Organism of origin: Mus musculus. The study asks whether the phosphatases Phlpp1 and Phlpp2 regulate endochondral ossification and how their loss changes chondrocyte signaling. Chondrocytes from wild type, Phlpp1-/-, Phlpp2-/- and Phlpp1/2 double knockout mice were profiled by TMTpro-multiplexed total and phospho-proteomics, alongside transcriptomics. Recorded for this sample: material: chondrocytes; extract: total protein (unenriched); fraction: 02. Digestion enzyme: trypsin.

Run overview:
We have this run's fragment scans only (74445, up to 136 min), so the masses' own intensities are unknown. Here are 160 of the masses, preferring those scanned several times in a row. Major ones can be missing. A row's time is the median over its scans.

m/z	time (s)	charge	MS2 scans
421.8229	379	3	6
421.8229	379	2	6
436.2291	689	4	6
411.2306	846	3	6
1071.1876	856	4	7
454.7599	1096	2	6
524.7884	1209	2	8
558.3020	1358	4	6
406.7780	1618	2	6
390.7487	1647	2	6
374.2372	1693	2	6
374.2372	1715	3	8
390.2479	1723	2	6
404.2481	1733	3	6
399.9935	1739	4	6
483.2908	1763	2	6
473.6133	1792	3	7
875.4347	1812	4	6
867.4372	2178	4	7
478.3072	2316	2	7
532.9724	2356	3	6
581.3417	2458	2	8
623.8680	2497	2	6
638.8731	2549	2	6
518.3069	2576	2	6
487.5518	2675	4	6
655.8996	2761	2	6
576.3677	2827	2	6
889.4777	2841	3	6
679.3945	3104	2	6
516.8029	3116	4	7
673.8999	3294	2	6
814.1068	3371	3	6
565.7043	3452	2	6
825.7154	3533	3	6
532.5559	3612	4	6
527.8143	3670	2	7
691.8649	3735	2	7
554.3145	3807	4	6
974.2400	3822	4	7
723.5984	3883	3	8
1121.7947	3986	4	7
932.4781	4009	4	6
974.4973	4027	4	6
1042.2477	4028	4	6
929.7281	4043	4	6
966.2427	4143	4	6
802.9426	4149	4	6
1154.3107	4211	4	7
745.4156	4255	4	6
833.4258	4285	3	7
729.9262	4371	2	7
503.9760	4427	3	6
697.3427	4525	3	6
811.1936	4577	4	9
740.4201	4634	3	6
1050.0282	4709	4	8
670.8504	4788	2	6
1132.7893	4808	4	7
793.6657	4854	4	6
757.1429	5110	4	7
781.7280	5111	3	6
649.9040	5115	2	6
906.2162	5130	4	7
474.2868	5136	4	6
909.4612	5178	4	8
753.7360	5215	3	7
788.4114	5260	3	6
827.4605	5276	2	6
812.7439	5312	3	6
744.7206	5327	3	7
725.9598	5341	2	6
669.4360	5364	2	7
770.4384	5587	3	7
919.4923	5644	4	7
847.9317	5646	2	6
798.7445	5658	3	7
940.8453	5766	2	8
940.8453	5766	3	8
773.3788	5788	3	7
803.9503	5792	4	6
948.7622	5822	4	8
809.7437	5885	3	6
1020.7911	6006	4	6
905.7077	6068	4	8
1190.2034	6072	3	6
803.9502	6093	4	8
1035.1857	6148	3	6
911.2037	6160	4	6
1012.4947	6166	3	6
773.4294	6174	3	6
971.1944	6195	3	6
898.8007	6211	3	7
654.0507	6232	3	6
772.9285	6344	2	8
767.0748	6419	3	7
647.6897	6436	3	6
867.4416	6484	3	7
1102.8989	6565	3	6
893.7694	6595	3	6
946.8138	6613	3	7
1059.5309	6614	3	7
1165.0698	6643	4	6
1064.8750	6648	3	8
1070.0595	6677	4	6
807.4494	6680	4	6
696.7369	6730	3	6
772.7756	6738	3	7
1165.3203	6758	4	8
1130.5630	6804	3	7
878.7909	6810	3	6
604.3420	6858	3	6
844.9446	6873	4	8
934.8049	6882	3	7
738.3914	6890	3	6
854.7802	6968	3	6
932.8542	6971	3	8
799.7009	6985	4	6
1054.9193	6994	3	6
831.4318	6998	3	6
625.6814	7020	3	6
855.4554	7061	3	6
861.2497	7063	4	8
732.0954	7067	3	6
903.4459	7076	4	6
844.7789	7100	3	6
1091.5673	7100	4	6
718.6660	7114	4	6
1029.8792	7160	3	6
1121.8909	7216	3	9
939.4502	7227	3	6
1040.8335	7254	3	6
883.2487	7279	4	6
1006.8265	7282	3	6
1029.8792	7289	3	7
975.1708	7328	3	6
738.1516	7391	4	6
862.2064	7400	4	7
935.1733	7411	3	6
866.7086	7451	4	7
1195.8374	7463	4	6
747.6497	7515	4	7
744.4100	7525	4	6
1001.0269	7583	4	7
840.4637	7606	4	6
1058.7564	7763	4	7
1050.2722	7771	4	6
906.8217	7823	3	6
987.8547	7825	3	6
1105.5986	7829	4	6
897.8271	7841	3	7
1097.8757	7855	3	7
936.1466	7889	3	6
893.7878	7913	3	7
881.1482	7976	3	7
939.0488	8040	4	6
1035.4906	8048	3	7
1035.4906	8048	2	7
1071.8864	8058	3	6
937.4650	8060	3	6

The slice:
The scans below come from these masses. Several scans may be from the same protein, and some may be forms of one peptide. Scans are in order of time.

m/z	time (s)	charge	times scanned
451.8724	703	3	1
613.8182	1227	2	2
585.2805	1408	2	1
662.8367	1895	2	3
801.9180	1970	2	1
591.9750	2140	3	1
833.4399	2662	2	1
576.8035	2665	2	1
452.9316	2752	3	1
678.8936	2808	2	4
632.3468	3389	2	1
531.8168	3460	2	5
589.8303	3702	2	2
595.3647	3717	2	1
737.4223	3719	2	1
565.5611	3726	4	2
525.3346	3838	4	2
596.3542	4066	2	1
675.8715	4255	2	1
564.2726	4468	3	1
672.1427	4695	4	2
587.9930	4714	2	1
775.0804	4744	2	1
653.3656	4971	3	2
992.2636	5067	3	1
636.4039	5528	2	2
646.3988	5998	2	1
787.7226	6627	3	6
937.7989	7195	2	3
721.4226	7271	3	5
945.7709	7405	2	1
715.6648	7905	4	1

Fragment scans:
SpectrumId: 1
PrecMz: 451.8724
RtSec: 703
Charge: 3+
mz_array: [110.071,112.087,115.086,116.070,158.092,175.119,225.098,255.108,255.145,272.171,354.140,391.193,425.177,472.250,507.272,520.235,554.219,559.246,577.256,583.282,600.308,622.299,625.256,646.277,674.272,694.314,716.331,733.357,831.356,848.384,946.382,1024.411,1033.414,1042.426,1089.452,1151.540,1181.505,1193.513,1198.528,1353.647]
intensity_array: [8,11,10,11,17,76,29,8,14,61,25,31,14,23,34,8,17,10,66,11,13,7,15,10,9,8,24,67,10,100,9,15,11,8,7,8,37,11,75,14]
Assigned peaks: 175.119 (y(1) +R); 272.171 (y(2) +P); 472.250 (y(4) +AE); 600.308 (y(5) +Q); 225.098 (b(2) +SH); 354.140 (b(3) +E); 425.177 (b(4) +A); 554.219 (b(5) +E); 625.256 (b(6) +A); 158.092 (y(1)-NH3); 255.145 (y(2)-NH3); 583.282 (y(5)-NH3); 110.071 (immonium H); 112.087 (immonium R-NH3)
Assignment: SHEAEAEQAEPR - 99%

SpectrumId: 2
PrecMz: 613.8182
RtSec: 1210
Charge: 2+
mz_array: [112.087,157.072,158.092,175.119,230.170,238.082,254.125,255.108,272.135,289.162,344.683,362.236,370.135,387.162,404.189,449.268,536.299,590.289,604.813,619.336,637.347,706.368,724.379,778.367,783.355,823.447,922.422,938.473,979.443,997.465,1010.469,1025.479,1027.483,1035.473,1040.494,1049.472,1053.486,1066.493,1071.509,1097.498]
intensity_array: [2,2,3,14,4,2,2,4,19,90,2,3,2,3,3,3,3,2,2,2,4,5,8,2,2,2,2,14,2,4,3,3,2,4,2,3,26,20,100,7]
Assigned peaks: 175.119 (y(1) +R); 289.162 (y(2) +N); 404.189 (y(3) +D); 590.289 (y(5) +SV); 778.367 (y(7) +ST); 362.236 (b(1) +[+304.2071]-G); 449.268 (b(2) +S); 536.299 (b(3) +S); 637.347 (b(4) +T); 724.379 (b(5) +S); 823.447 (b(6) +V); 938.473 (b(7) +D); 158.092 (y(1)-NH3); 272.135 (y(2)-NH3); 387.162 (y(3)-NH3); 619.336 (b(4)-H2O); 706.368 (b(5)-H2O); 604.813 (precursor-H2O++); 112.087 (immonium R-NH3)
Assignment: [+304.2071]-GSSTSVDNR - 99%

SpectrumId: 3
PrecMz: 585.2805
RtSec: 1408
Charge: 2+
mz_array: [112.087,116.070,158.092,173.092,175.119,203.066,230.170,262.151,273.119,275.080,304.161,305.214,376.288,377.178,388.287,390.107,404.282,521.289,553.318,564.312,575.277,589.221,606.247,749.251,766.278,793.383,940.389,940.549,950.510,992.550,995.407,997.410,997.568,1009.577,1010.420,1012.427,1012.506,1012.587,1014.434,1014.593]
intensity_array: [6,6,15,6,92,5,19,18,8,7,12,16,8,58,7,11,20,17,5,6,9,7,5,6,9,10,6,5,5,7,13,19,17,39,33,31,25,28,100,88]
Assigned peaks: 175.119 (y(1) +R); 377.178 (y(3) +SD); 606.247 (y(5) +ND); 766.278 (y(6) +C[+57.0215]); 404.282 (b(1) +[+304.2071]-V); 564.312 (b(2) +C[+57.0215]); 793.383 (b(4) +ND); 158.092 (y(1)-NH3); 273.119 (y(2)-NH3); 589.221 (y(5)-NH3); 749.251 (y(6)-NH3); 376.288 (a(1)); 390.107 (C[+57.0215]ND internal); 112.087 (immonium R-NH3); 305.214 (tag ion)
Assignment: [+304.2071]-VC[+57.0215]NDSDR - 98%

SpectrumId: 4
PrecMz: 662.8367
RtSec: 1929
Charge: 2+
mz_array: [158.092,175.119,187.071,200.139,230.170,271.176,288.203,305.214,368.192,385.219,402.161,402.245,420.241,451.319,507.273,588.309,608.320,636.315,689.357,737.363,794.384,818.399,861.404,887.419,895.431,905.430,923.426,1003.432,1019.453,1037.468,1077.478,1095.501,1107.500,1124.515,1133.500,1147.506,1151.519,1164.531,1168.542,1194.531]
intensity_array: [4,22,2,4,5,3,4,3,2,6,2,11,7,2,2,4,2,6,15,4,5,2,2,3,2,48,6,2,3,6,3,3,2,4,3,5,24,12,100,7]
Assigned peaks: 175.119 (y(1) +R); 288.203 (y(2) +I); 402.245 (y(3) +N); 588.309 (y(5) +GE); 689.357 (y(6) +T); 818.399 (y(7) +E); 905.430 (y(8) +S); 420.241 (b(1) +[+304.2071]-D); 507.273 (b(2) +S); 636.315 (b(3) +E); 737.363 (b(4) +T); 794.384 (b(5) +G); 923.426 (b(6) +E); 1037.468 (b(7) +N); 158.092 (y(1)-NH3); 271.176 (y(2)-NH3); 385.219 (y(3)-NH3); 887.419 (y(8)-H2O); 1019.453 (b(7)-H2O); 608.320 (a(3)); 895.431 (a(6)); 187.071 (GE internal); 402.161 (TGEN internal); 305.214 (tag ion)
Assignment: [+304.2071]-DSETGENIR - 99%

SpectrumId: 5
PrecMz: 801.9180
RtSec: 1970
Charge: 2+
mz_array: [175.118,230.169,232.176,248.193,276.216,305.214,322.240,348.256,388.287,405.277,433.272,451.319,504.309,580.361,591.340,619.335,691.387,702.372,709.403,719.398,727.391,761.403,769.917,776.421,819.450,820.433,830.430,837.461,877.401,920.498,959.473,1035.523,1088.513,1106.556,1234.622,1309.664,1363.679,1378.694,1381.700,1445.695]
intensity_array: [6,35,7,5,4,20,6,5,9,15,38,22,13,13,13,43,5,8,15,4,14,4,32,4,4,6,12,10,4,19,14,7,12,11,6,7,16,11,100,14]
Assigned peaks: 451.319 (y(1) +K[+304.2071]); 580.361 (y(2) +E); 709.403 (y(3) +E); 837.461 (y(4) +Q); 433.272 (b(1) +[+304.2071]-Q); 504.309 (b(2) +A); 619.335 (b(3) +D); 691.387 (y(3)-H2O); 819.450 (y(4)-H2O); 820.433 (y(4)-NH3); 920.498 (y(5)-CH4SO); 1035.523 (y(6)-CH4SO); 1106.556 (y(7)-CH4SO); 702.372 (b(4)-CH4SO); 830.430 (b(5)-CH4SO); 877.401 (b(5)-NH3); 959.473 (b(6)-CH4SO); 1088.513 (b(7)-CH4SO); 405.277 (a(1)); 591.340 (a(3)); 769.917 (precursor-CH4SO++); 305.214 (tag ion)
Assignment: [+304.2071]-QADM[+15.9949]QEEK[+304.2071] - 99%

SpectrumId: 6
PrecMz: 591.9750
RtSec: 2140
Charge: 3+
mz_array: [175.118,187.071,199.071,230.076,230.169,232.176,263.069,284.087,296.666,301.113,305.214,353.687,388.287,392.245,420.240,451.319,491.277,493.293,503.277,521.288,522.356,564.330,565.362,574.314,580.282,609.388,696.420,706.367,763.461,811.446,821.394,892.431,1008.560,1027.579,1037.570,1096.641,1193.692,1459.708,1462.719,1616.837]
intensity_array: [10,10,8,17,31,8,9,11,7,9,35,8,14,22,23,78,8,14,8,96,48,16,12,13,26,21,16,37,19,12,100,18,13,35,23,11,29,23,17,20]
Assigned peaks: 451.319 (y(1) +K[+304.2071]); 522.356 (y(2) +A); 609.388 (y(3) +S); 696.420 (y(4) +S); 811.446 (y(5) +D); 392.245 (b(1) +[+304.2071]-S); 521.288 (b(2) +E); 706.367 (b(4) +AN); 821.394 (b(5) +D); 892.431 (b(6) +A); 503.277 (b(2)-H2O); 574.314 (b(3)-H2O); 493.293 (a(2)); 564.330 (a(3)); 187.071 (DA internal); 230.076 (ND internal); 301.113 (AND internal); 305.214 (tag ion)
Assignment: [+304.2071]-SEANDAADSSAK[+304.2071] - 99%

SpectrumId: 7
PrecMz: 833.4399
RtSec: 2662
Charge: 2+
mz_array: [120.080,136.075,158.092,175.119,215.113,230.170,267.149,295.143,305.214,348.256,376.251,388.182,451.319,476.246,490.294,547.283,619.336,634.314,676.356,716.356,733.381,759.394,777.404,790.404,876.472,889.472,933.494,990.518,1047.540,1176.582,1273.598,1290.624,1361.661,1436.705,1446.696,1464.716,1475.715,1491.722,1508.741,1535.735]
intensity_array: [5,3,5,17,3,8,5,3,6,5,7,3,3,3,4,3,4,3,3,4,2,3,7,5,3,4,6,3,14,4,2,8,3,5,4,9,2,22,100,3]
Assigned peaks: 175.119 (y(1) +R); 476.246 (y(4) +ATE); 547.283 (y(5) +A); 634.314 (y(6) +S); 733.381 (y(7) +V); 790.404 (y(8) +G); 889.472 (y(9) +V); 990.518 (y(10) +T); 1047.540 (y(11) +G); 1176.582 (y(12) +E); 1290.624 (y(13) +N); 376.251 (b(1) +[+304.2071]-A); 490.294 (b(2) +N); 619.336 (b(3) +E); 676.356 (b(4) +G); 777.404 (b(5) +T); 876.472 (b(6) +V); 933.494 (b(7) +G); 158.092 (y(1)-NH3); 388.182 (y(3)-NH3); 716.356 (y(7)-NH3); 1273.598 (y(13)-NH3); 759.394 (b(5)-H2O); 348.256 (a(1)); 305.214 (tag ion)
Assignment: [+304.2071]-ANEGTVGVSAATER - 99%

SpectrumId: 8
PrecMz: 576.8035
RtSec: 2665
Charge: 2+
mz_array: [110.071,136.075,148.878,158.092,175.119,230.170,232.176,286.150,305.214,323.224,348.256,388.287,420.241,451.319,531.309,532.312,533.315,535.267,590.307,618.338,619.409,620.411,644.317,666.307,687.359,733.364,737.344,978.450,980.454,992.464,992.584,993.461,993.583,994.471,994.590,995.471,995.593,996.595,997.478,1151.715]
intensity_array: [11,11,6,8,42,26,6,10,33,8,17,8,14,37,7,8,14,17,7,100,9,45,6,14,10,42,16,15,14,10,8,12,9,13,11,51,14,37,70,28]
Assigned peaks: 175.119 (y(1) +R); 618.338 (y(5)); 733.364 (y(6) +N[+0.9840]); 420.241 (b(1) +[+304.2071]-D); 535.267 (b(2) +N[+0.9840]); 666.307 (b(3) +M); 737.344 (b(4) +A); 158.092 (y(1)-NH3); 286.150 (y(2)-NH3); 305.214 (tag ion)
Assignment: [+304.2071]-DN[+0.9840]MALQR - 99%

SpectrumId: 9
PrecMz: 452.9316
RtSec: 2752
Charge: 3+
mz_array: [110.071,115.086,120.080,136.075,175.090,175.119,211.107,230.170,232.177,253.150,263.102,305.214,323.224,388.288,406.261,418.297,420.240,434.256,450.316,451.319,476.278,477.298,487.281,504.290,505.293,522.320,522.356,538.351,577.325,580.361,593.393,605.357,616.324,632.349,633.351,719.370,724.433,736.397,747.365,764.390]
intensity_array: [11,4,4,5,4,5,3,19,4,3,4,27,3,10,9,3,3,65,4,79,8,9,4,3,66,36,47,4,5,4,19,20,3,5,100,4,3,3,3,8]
Assigned peaks: 451.319 (y(1) +K[+304.2071]); 522.356 (y(2) +A); 593.393 (y(3) +A); 724.433 (y(4) +M); 434.256 (b(1) +[+304.2071]-E); 505.293 (b(2) +A); 633.351 (b(3) +Q); 764.390 (b(4) +M); 487.281 (b(2)-H2O); 616.324 (b(3)-NH3); 747.365 (b(4)-NH3); 406.261 (a(1)); 477.298 (a(2)); 605.357 (a(3)); 736.397 (a(4)); 305.214 (tag ion)
Assignment: [+304.2071]-EAQMAAK[+304.2071] - 99%

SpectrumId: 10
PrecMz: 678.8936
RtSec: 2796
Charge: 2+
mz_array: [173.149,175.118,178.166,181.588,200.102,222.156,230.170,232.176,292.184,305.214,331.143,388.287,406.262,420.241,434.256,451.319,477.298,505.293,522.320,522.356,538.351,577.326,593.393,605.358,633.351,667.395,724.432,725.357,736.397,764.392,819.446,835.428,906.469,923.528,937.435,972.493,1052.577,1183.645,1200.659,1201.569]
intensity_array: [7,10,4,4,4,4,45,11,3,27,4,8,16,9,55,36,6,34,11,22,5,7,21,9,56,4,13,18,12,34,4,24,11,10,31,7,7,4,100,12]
Same neutral mass as scan 9, at another charge. Recurring here: that scan's b(1), b(2), b(3), b(4), y(1), y(2), y(3) and y(4).
Assigned peaks: 451.319 (y(1) +K[+304.2071]); 522.356 (y(2) +A); 593.393 (y(3) +A); 724.432 (y(4) +M); 923.528 (y(6) +AQ); 434.256 (b(1) +[+304.2071]-E); 505.293 (b(2) +A); 633.351 (b(3) +Q); 764.392 (b(4) +M); 835.428 (b(5) +A); 906.469 (b(6) +A); 406.262 (a(1)); 477.298 (a(2)); 605.358 (a(3)); 736.397 (a(4)); 200.102 (AQ internal); 331.143 (AQM internal); 305.214 (tag ion)
Assignment: [+304.2071]-EAQMAAK[+304.2071] - 99%

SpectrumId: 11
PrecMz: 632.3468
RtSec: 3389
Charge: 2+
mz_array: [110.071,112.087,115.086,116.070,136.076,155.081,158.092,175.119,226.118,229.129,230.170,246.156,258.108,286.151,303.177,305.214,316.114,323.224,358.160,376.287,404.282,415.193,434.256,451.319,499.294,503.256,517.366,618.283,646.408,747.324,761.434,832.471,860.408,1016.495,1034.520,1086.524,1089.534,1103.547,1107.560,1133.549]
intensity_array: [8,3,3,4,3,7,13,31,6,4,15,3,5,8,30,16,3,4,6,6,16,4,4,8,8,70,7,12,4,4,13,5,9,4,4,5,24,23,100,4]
Assigned peaks: 175.119 (y(1) +R); 246.156 (y(2) +A); 303.177 (y(3) +G); 503.256 (y(5) +AE); 618.283 (y(6) +N[+0.9840]); 747.324 (y(7) +E); 860.408 (y(8) +L); 404.282 (b(1) +[+304.2071]-V); 517.366 (b(2) +L); 646.408 (b(3) +E); 761.434 (b(4) +N[+0.9840]); 832.471 (b(5) +A); 158.092 (y(1)-NH3); 229.129 (y(2)-NH3); 286.151 (y(3)-NH3); 415.193 (y(4)-NH3); 376.287 (a(1)); 258.108 (AEG internal); 316.114 (EN[+0.9840]A internal); 358.160 (LEN[+0.9840] internal); 112.087 (immonium R-NH3); 305.214 (tag ion)
Assignment: [+304.2071]-VLEN[+0.9840]AEGAR - 99%

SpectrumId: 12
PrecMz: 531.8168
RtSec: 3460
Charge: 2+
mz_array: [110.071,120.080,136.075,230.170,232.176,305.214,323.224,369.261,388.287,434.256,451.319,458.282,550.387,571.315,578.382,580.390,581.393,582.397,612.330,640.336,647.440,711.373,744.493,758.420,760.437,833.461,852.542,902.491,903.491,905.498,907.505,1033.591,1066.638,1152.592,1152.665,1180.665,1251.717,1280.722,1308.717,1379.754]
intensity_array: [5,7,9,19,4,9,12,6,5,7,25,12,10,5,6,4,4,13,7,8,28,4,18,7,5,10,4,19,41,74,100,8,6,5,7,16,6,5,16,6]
Assigned peaks: none
Assignment: none found

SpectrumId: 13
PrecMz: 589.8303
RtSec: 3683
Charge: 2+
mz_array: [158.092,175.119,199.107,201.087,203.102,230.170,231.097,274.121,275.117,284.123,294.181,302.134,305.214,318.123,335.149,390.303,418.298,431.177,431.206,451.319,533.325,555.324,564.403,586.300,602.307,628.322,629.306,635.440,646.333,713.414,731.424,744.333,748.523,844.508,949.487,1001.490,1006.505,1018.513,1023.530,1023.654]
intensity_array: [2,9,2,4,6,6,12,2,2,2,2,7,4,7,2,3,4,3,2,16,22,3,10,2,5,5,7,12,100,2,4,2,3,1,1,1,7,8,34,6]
Assigned peaks: 175.119 (y(1) +R); 335.149 (y(2) +C[+57.0215]); 646.333 (y(5) +PTL); 418.298 (b(1) +[+304.2071]-I); 533.325 (b(2) +D); 731.424 (b(4) +PT); 844.508 (b(5) +L); 158.092 (y(1)-NH3); 318.123 (y(2)-NH3); 431.206 (y(3)-NH3); 628.322 (y(5)-H2O); 629.306 (y(5)-NH3); 744.333 (y(6)-NH3); 713.414 (b(4)-H2O); 390.303 (a(1)); 199.107 (PT internal); 274.121 (LC[+57.0215] internal); 305.214 (tag ion)
Assignment: [+304.2071]-IDPTLC[+57.0215]R - 99%

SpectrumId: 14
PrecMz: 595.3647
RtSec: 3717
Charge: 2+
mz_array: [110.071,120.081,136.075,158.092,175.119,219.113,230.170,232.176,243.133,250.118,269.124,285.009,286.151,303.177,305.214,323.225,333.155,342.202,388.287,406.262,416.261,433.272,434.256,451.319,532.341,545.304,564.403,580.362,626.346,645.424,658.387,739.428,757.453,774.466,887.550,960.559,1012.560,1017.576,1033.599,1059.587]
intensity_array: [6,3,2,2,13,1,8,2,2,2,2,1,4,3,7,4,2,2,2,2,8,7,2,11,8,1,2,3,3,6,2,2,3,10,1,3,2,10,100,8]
Assigned peaks: 175.119 (y(1) +R); 303.177 (y(2) +Q); 416.261 (y(3) +I); 545.304 (y(4) +E); 658.387 (y(5) +L); 757.453 (y(6) +V); 433.272 (b(1) +[+304.2071]-Q); 532.341 (b(2) +V); 645.424 (b(3) +L); 774.466 (b(4) +E); 887.550 (b(5) +I); 158.092 (y(1)-NH3); 286.151 (y(2)-NH3); 342.202 (VLE internal); 305.214 (tag ion)
Assignment: [+304.2071]-QVLEIQR - 90% / [+304.2071]-QVLELQR - 5%
The I/L forms fit the peaks equally well.

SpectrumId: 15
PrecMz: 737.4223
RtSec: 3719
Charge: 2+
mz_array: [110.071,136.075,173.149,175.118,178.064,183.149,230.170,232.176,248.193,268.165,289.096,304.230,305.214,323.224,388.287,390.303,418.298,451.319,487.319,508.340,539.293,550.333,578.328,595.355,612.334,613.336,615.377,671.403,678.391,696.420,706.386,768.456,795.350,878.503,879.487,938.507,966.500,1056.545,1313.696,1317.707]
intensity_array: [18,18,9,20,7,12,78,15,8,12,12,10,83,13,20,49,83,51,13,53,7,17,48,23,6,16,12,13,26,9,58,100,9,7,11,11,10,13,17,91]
Assigned peaks: 451.319 (y(1) +K[+304.2071]); 508.340 (y(2) +G); 671.403 (y(3) +Y); 768.456 (y(4) +P); 1056.545 (y(6) +C[+57.0215]Q); 418.298 (b(1) +[+304.2071]-L); 578.328 (b(2) +C[+57.0215]); 706.386 (b(3) +Q); 966.500 (b(5) +PY); 879.487 (y(5)-NH3); 390.303 (a(1)); 550.333 (a(2)); 678.391 (a(3)); 938.507 (a(5)); 289.096 (C[+57.0215]Q internal); 136.075 (immonium Y); 305.214 (tag ion)
Assignment: [+304.2071]-LC[+57.0215]QPYGK[+304.2071] - 99%

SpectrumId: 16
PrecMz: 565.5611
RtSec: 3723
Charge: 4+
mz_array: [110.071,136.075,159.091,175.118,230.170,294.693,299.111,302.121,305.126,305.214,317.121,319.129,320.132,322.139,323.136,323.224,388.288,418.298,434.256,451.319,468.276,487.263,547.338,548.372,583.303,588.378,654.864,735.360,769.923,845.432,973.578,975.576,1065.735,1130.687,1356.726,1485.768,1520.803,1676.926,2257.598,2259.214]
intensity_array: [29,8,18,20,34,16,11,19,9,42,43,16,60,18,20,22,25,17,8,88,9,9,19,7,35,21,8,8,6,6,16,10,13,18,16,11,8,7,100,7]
Assigned peaks: 451.319 (y(1) +K[+304.2071]); 588.378 (y(2) +H); 294.693 (y(2)++); 1676.926 (y(8)); 468.276 (b(1) +[+304.2071]-Y); 583.303 (b(2) +D); 1356.726 (b(6)); 1485.768 (b(7) +E); 2259.214 (precursor); 110.071 (immonium H); 136.075 (immonium Y); 159.091 (immonium W); 305.214 (tag ion)
Assignment: [+304.2071]-YDPEK[+304.2071]DEWHK[+304.2071] - 99%

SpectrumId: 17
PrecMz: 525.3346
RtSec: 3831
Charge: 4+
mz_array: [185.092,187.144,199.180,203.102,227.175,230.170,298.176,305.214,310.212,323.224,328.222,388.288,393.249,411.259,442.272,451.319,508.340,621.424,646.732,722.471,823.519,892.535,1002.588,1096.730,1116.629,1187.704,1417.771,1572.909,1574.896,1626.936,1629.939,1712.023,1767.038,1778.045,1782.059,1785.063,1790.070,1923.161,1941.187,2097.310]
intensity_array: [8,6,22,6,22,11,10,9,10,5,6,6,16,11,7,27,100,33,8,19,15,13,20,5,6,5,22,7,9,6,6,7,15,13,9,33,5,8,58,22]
Assigned peaks: 451.319 (y(1) +K[+304.2071]); 1096.730 (y(4) +NVK[+304.2071]); 323.224 (b(3)++ +[+304.2071]-LRA); 1002.588 (b(6) +EID); 1116.629 (b(7) +N); 305.214 (tag ion)
Assignment: [+304.2071]-LRAEIDNVK[+304.2071]K[+304.2071] - 90%

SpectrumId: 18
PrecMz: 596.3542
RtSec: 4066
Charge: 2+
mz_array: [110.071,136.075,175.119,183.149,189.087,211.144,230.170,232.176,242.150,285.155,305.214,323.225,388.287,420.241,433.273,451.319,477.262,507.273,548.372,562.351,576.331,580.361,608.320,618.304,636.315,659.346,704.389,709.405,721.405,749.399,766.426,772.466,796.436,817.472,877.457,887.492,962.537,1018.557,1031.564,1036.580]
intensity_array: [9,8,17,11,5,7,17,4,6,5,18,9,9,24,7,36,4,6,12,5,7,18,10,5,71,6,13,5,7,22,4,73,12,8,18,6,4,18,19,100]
Assigned peaks: none
Assignment: not identified
Seems to contain ions of: [+304.2071]-DSELQLSEEK[+304.2071], charge 3, m/z 596.00; its peaks: 451.319 (y(1)); 507.273 (b(2)); 580.361 (y(2)); 636.315 (b(3)); 709.405 (y(3)); 749.399 (b(4)); 796.436 (y(4)); 877.457 (b(5))

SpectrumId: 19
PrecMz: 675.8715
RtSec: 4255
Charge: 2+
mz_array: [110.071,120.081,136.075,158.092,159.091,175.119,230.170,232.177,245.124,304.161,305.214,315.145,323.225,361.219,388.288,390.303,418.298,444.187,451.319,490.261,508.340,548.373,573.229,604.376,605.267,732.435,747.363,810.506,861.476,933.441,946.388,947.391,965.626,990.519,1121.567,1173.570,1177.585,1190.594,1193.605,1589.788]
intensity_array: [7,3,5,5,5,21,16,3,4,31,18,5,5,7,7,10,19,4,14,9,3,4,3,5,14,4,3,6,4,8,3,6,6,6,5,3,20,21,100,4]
Assigned peaks: 175.119 (y(1) +R); 361.219 (y(3) +VS); 490.261 (y(4) +E); 747.363 (y(6) +QE); 933.441 (y(7) +W); 418.298 (b(1) +[+304.2071]-I); 604.376 (b(2) +W); 732.435 (b(3) +Q); 861.476 (b(4) +E); 990.519 (b(5) +E); 158.092 (y(1)-NH3); 245.124 (y(2)-NH3); 390.303 (a(1)); 444.187 (WQE internal); 573.229 (WQEE internal); 159.091 (immonium W); 305.214 (tag ion)
Assignment: [+304.2071]-IWQEEVSR - 99%

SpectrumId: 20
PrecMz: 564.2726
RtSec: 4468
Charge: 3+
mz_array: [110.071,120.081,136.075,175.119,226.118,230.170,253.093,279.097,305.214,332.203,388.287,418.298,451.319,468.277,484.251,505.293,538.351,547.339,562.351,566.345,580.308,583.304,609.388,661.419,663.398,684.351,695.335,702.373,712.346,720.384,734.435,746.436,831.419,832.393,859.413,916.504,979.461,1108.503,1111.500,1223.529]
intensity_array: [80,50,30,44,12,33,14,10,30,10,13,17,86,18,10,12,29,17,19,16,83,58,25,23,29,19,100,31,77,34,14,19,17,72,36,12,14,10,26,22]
Assigned peaks: 175.119 (y(1) +R); 580.308 (y(4) +YLE); 695.335 (y(5) +D); 832.393 (y(6) +H); 979.461 (y(7) +F); 1108.503 (y(8) +E); 1223.529 (y(9) +D); 468.277 (b(1) +[+304.2071]-Y); 583.304 (b(2) +D); 712.346 (b(3) +E); 859.413 (b(4) +F); 1111.500 (b(6) +HD); 684.351 (a(3)); 831.419 (a(4)); 253.093 (HD internal); 279.097 (DY internal); 110.071 (immonium H); 120.081 (immonium F); 136.075 (immonium Y); 305.214 (tag ion)
Assignment: [+304.2071]-YDEFHDYLER - 99%

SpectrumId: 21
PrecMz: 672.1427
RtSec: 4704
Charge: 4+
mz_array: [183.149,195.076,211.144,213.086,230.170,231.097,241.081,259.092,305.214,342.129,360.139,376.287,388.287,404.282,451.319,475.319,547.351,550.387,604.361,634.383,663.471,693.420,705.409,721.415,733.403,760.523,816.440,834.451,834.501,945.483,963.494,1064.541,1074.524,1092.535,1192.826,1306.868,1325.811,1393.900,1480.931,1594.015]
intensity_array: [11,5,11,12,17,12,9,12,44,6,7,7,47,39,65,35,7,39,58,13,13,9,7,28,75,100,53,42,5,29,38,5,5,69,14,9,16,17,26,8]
Assigned peaks: 451.319 (y(1) +K[+304.2071]); 550.387 (y(2) +V); 663.471 (y(3) +L); 760.523 (y(4) +P); 1192.826 (y(5) +K[+304.2071]); 1306.868 (y(6) +N); 1393.900 (y(7) +S); 1480.931 (y(8) +S); 1594.015 (y(9) +I); 404.282 (b(1) +[+304.2071]-V); 475.319 (b(2) +A); 604.361 (b(3) +E); 733.403 (b(4) +E); 834.451 (b(5) +T); 963.494 (b(6) +E); 1092.535 (b(7) +E); 816.440 (b(5)-H2O); 945.483 (b(6)-H2O); 1074.524 (b(7)-H2O); 376.287 (a(1)); 705.409 (a(4)); 1064.541 (a(7)); 183.149 (PL-CO internal); 211.144 (PL internal); 213.086 (ET-H2O internal); 231.097 (ET internal); 241.081 (EE-H2O internal); 259.092 (EE internal); 342.129 (EET-H2O internal); 360.139 (EET internal); 547.351 (NK[+304.2071] internal); 634.383 (SNK[+304.2071] internal); 721.415 (SSNK[+304.2071] internal); 305.214 (tag ion)
Assignment: [+304.2071]-VAEETEEISSNK[+304.2071]PLVK[+304.2071] - 99%

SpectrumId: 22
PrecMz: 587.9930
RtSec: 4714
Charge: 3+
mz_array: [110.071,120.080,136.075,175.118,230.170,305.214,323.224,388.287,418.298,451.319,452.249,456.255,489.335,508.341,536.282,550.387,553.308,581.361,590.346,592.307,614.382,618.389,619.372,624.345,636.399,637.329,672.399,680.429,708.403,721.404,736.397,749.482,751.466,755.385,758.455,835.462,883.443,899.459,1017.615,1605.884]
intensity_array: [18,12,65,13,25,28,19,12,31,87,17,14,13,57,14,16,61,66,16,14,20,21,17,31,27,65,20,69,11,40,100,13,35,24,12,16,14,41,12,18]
Assigned peaks: 175.118 (y(1) +R); 456.255 (y(4) +PSP); 553.308 (y(5) +P); 624.345 (y(6) +A); 755.385 (y(7) +M); 883.443 (y(8) +Q); 418.298 (b(1) +[+304.2071]-L); 581.361 (b(2) +Y); 680.429 (b(3) +V); 751.466 (b(4) +A); 536.282 (y(5)-NH3); 136.075 (immonium Y); 305.214 (tag ion)
Assignment: [+304.2071]-LYVAQQMAPPSPR - 99%

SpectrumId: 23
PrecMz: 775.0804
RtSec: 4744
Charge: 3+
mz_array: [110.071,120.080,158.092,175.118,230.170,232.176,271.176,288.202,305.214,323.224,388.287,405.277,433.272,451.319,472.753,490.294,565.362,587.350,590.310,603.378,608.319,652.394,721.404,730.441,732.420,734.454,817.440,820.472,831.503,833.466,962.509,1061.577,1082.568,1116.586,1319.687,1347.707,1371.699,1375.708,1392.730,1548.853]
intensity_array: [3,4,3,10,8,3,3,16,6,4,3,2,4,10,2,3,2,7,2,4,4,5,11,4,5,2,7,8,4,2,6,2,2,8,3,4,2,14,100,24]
Assigned peaks: 451.319 (y(1) +K[+304.2071]); 565.362 (y(2) +N); 652.394 (y(3) +S); 608.319 (b(3) +[+304.2071]-ESS); 721.404 (b(4) +L); 820.472 (b(5) +V); 1082.568 (b(7) +FD); 590.310 (b(3)-H2O); 120.080 (immonium F); 305.214 (tag ion)
Assignment: [+304.2071]-ESSLVFDSQSSSISNK[+304.2071] - 90%
Further peaks fit a co-eluting peptide: [+304.2071]-QGLETEVAELR, charge 2, m/z 774.93; its peaks: 175.118 (y(1)); 288.202 (y(2)); 490.294 (b(2)); 587.350 (y(5)); 603.378 (b(3)); 732.420 (b(4)); 817.440 (y(7)); 833.466 (b(5)); 962.509 (b(6)); 1061.577 (b(7)); 1116.586 (y(10))

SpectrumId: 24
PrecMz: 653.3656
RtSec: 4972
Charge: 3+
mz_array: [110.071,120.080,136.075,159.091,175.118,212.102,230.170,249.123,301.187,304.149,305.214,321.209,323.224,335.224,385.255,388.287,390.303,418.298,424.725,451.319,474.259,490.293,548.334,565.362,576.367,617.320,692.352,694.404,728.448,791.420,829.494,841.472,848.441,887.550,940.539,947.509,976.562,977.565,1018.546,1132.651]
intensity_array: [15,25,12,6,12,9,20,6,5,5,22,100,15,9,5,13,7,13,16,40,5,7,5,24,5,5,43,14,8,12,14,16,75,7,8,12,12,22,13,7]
Assigned peaks: 451.319 (y(1) +K[+304.2071]); 565.362 (y(2) +N); 694.404 (y(3) +E); 841.472 (y(4) +F); 940.539 (y(5) +V); 490.293 (b(2) +[+304.2071]-GQ); 692.352 (b(4) +SD); 791.420 (b(5) +V); 848.441 (b(6) +G); 947.509 (b(7) +V); 1018.546 (b(8) +A); 548.334 (y(2)-NH3); 120.080 (immonium F); 305.214 (tag ion)
Assignment: [+304.2071]-GQSDVGVAVFENK[+304.2071] - 99%

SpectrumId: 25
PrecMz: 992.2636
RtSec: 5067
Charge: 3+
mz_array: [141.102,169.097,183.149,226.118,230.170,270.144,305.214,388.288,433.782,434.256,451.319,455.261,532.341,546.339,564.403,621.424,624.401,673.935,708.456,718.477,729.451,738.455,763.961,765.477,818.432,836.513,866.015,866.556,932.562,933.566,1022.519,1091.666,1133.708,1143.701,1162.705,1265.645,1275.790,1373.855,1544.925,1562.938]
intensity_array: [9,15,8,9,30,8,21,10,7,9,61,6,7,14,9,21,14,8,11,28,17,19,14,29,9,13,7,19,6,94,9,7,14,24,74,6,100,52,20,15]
Assigned peaks: 451.319 (y(1) +K[+304.2071]); 564.403 (y(2) +I); 621.424 (y(3) +G); 708.456 (y(4) +S); 765.477 (y(5) +G); 836.513 (y(6) +A); 933.566 (y(7) +P); 1143.701 (y(9) +PL); 434.256 (b(1) +[+304.2071]-E); 866.556 (b(2) +K[+304.2071]); 433.782 (b(2)++); 1091.666 (b(4) +PQ); 546.339 (b(4)++); 1162.705 (b(5) +A); 1275.790 (b(6) +L); 738.455 (b(8)++ +VT); 1562.938 (b(9) +S); 866.015 (b(11)++ +PA); 729.451 (b(8)-H2O++); 1544.925 (b(9)-H2O); 141.102 (PA-CO internal); 169.097 (PA internal); 226.118 (PQ internal); 270.144 (PAT internal); 305.214 (tag ion)
Assignment: [+304.2071]-EK[+304.2071]PQALVTSPATPLPAGSGIK[+304.2071] - 99%

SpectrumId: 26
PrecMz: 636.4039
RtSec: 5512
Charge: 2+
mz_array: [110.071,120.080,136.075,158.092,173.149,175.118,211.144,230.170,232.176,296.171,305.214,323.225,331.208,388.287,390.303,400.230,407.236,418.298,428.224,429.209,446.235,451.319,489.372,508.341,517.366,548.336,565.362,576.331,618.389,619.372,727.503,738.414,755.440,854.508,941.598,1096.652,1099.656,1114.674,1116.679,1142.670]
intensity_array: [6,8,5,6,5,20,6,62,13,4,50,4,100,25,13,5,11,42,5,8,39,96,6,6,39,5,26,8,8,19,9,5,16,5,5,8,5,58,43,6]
Assigned peaks: 175.118 (y(1) +R); 331.208 (y(3) +GV); 446.235 (y(4) +N[+0.9840]); 755.440 (y(7) +PLV); 854.508 (y(8) +V); 418.298 (b(1) +[+304.2071]-L); 517.366 (b(2) +V); 727.503 (b(4) +PL); 941.598 (b(6) +VN[+0.9840]); 158.092 (y(1)-NH3); 428.224 (y(4)-H2O); 429.209 (y(4)-NH3); 738.414 (y(7)-NH3); 390.303 (a(1)); 489.372 (a(2)); 305.214 (tag ion)
Assignment: [+304.2071]-LVPLVN[+0.9840]GVR - 99%

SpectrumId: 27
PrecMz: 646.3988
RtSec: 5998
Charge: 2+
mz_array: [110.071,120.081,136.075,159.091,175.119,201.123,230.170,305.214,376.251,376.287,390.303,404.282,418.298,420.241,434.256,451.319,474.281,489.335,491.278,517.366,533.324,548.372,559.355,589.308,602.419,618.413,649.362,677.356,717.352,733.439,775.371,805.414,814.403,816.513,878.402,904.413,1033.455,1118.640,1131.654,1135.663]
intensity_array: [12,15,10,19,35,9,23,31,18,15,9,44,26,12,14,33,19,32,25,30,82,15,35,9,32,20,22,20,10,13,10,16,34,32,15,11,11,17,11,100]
Assigned peaks: 175.119 (y(1) +R); 559.355 (y(5)); 418.298 (b(1) +[+304.2071]-I); 618.413 (b(3) +SL); 733.439 (b(4) +D); 390.303 (a(1)); 305.214 (tag ion)
Assignment: [+304.2071]-ISLDLSLAR - 90%

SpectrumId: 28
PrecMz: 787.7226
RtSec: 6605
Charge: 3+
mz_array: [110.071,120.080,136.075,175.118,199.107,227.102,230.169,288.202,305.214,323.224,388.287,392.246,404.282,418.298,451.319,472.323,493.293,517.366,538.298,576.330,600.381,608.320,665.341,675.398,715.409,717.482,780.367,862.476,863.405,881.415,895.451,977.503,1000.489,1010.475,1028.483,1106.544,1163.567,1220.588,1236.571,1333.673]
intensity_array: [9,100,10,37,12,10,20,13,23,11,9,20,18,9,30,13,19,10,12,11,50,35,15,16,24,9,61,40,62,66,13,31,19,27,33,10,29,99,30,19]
Assigned peaks: 175.118 (y(1) +R); 288.202 (y(2) +L); 472.323 (y(4) +AL); 600.381 (y(5) +Q); 715.409 (y(6) +D); 862.476 (y(7) +F); 977.503 (y(8) +D); 1106.544 (y(9) +E); 1163.567 (y(10) +G); 1220.588 (y(11) +G); 1333.673 (y(12) +L); 392.246 (b(1) +[+304.2071]-S); 493.293 (b(2) +T); 608.320 (b(3) +N[+0.9840]); 665.341 (b(4) +G); 780.367 (b(5) +D); 881.415 (b(6) +T); 1028.483 (b(7) +F); 863.405 (b(6)-H2O); 1010.475 (b(7)-H2O); 1000.489 (a(7)); 120.080 (immonium F); 305.214 (tag ion)
Assignment: [+304.2071]-STN[+0.9840]GDTFLGGEDFDQALLR - 99%

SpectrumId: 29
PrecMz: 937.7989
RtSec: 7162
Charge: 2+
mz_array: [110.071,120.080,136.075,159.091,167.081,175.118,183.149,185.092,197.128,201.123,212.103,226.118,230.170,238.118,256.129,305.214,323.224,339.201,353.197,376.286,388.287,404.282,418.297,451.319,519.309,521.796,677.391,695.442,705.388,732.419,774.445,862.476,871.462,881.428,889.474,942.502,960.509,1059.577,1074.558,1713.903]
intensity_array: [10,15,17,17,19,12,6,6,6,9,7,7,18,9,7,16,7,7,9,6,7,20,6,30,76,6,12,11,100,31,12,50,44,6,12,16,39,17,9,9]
Assigned peaks: none
Assignment: unknown

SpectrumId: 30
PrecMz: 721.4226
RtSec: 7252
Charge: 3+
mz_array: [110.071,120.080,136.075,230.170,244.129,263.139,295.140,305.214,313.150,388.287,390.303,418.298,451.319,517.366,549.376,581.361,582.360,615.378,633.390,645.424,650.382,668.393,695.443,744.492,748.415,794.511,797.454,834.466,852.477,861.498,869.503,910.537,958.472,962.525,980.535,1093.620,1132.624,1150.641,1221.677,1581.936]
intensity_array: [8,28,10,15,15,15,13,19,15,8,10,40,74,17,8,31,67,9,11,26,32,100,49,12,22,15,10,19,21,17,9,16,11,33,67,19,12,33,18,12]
Assigned peaks: 451.319 (y(1) +K[+304.2071]); 582.360 (y(2) +M); 695.443 (y(3) +L); 794.511 (y(4) +V); 418.298 (b(1) +[+304.2071]-L); 581.361 (b(2) +Y); 668.393 (b(3) +S); 852.477 (b(5) +PS); 980.535 (b(6) +Q); 1093.620 (b(7) +I); 1150.641 (b(8) +G); 1221.677 (b(9) +A); 650.382 (b(3)-H2O); 834.466 (b(5)-H2O); 962.525 (b(6)-H2O); 1132.624 (b(8)-H2O); 390.303 (a(1)); 295.140 (PSQ-H2O internal); 313.150 (PSQ internal); 120.080 (immonium F); 136.075 (immonium Y); 305.214 (tag ion)
Assignment: [+304.2071]-LYSPSQIGAFVLMK[+304.2071] - 99%

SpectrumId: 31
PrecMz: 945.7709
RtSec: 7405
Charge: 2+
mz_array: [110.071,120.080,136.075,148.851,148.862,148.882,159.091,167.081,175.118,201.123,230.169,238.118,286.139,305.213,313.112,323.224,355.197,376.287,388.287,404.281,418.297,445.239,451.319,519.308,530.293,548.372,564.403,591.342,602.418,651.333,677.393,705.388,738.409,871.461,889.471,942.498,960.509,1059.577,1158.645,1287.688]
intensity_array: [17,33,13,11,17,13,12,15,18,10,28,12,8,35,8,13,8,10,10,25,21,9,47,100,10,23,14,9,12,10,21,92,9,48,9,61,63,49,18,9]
Assigned peaks: none
Assignment: unidentified

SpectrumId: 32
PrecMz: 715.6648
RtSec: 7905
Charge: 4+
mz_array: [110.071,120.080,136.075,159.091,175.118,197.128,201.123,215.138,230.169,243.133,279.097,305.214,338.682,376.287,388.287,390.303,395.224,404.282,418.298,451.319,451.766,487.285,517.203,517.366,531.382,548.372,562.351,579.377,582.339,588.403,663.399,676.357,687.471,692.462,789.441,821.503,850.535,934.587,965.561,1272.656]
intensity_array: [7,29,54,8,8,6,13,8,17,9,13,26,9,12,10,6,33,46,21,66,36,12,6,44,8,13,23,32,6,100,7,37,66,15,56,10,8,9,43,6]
Assigned peaks: 451.319 (y(1) +K[+304.2071]); 579.377 (y(2) +Q); 692.462 (y(3) +I); 821.503 (y(4) +E); 934.587 (y(5) +L); 404.282 (b(1) +[+304.2071]-V); 517.366 (b(2) +I); 588.403 (b(3) +A); 687.471 (b(4) +V); 850.535 (b(5) +Y); 965.561 (b(6) +D); 562.351 (y(2)-NH3); 376.287 (a(1)); 201.123 (IS internal); 215.138 (LE-CO internal); 243.133 (LE internal); 279.097 (YD internal); 120.080 (immonium F); 136.075 (immonium Y); 305.214 (tag ion)
Assignment: [+304.2071]-VIAVYDLGGGTFDISILEIQK[+304.2071] - 99%

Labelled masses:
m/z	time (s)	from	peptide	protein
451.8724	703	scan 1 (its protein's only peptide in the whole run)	SHEAEAEQAEPR	Manbal (rests on one peptide)
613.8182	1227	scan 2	[+304.2071]-GSSTSVDNR	Usp47
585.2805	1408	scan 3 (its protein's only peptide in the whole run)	[+304.2071]-VC[+57.0215]NDSDR	Tent5a (rests on one peptide)
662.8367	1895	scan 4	[+304.2071]-DSETGENIR	Hspa9
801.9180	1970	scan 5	[+304.2071]-QADM[+15.9949]QEEK[+304.2071]	Npepps
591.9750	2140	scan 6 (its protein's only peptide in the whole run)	[+304.2071]-SEANDAADSSAK[+304.2071]	Casc3 (rests on one peptide)
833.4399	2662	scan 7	[+304.2071]-ANEGTVGVSAATER	Alpl
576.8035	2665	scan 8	[+304.2071]-DN[+0.9840]MALQR	Hspa9
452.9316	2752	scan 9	[+304.2071]-EAQMAAK[+304.2071]	Stmn1
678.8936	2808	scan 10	[+304.2071]-EAQMAAK[+304.2071]	Stmn1
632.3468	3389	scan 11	[+304.2071]-VLEN[+0.9840]AEGAR	Hspa9
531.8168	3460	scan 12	unassigned	-
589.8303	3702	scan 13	[+304.2071]-IDPTLC[+57.0215]R	Eif2s3x (or a close relative)
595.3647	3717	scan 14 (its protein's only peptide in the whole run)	[+304.2071]-QVLEIQR	Lmf1 (or a close relative) (rests on one peptide)
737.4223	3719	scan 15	[+304.2071]-LC[+57.0215]QPYGK[+304.2071]	Rbms2 (or a close relative)
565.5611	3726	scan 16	[+304.2071]-YDPEK[+304.2071]DEWHK[+304.2071]	Klhl9
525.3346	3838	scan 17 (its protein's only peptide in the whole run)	[+304.2071]-LRAEIDNVK[+304.2071]K[+304.2071]	KRT5 of Homo sapiens (or a close relative), a contaminant (rests on one peptide)
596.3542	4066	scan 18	unassigned	-
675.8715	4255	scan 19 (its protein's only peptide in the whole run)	[+304.2071]-IWQEEVSR	Washc5 (rests on one peptide)
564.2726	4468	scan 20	[+304.2071]-YDEFHDYLER	Usp47
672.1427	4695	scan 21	[+304.2071]-VAEETEEISSNK[+304.2071]PLVK[+304.2071]	Cfdp1
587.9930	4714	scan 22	[+304.2071]-LYVAQQMAPPSPR	Rbms2
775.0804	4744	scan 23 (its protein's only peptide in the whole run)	[+304.2071]-ESSLVFDSQSSSISNK[+304.2071]	Anpep (rests on one peptide)
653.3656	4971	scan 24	[+304.2071]-GQSDVGVAVFENK[+304.2071]	Klhl9 (or a close relative)
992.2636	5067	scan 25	[+304.2071]-EK[+304.2071]PQALVTSPATPLPAGSGIK[+304.2071]	Cfdp1
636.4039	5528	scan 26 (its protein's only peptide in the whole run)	[+304.2071]-LVPLVN[+0.9840]GVR	Mthfd1l (rests on one peptide)
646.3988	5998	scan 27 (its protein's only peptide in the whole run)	[+304.2071]-ISLDLSLAR	Hars2 (rests on one peptide)
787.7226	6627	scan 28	[+304.2071]-STN[+0.9840]GDTFLGGEDFDQALLR	Hspa9
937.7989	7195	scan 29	unassigned	-
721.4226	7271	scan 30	[+304.2071]-LYSPSQIGAFVLMK[+304.2071]	Hspa9
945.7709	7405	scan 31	unassigned	-
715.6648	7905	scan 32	[+304.2071]-VIAVYDLGGGTFDISILEIQK[+304.2071]	Hspa9

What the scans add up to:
- Scans 2 and 20: 2 peptides of Ubiquitin carboxyl-terminal hydrolase 47 (Usp47, Q8BY87). These scans cover residues 661-670 and 917-925 of its 1376 residues.
- Scans 4, 8, 11, 28, 30 and 32: 6 peptides of Stress-70 protein, mitochondrial (Hspa9, P38647). These scans cover residues 77-85, 160-173, 239-259, 266-284, 301-307 and 626-634 of its 679 residues.
- Scans 15 and 22: 2 peptides of RNA-binding motif, single-stranded-interacting protein 2 (Rbms2, Q8VC70). These scans cover residues 23-35 and 77-83 of its 383 residues. 1 of the peptides could also come from a close relative.
- Scans 16 and 24: 2 peptides of Kelch-like protein 9 (Klhl9, Q6ZPT1). These scans cover residues 534-546 and 567-576 of its 617 residues. 1 of the peptides could also come from a close relative.
- Scans 21 and 25: 2 peptides of Craniofacial development protein 1 (Cfdp1, O88271). These scans cover residues 131-146 and 195-215 of its 295 residues.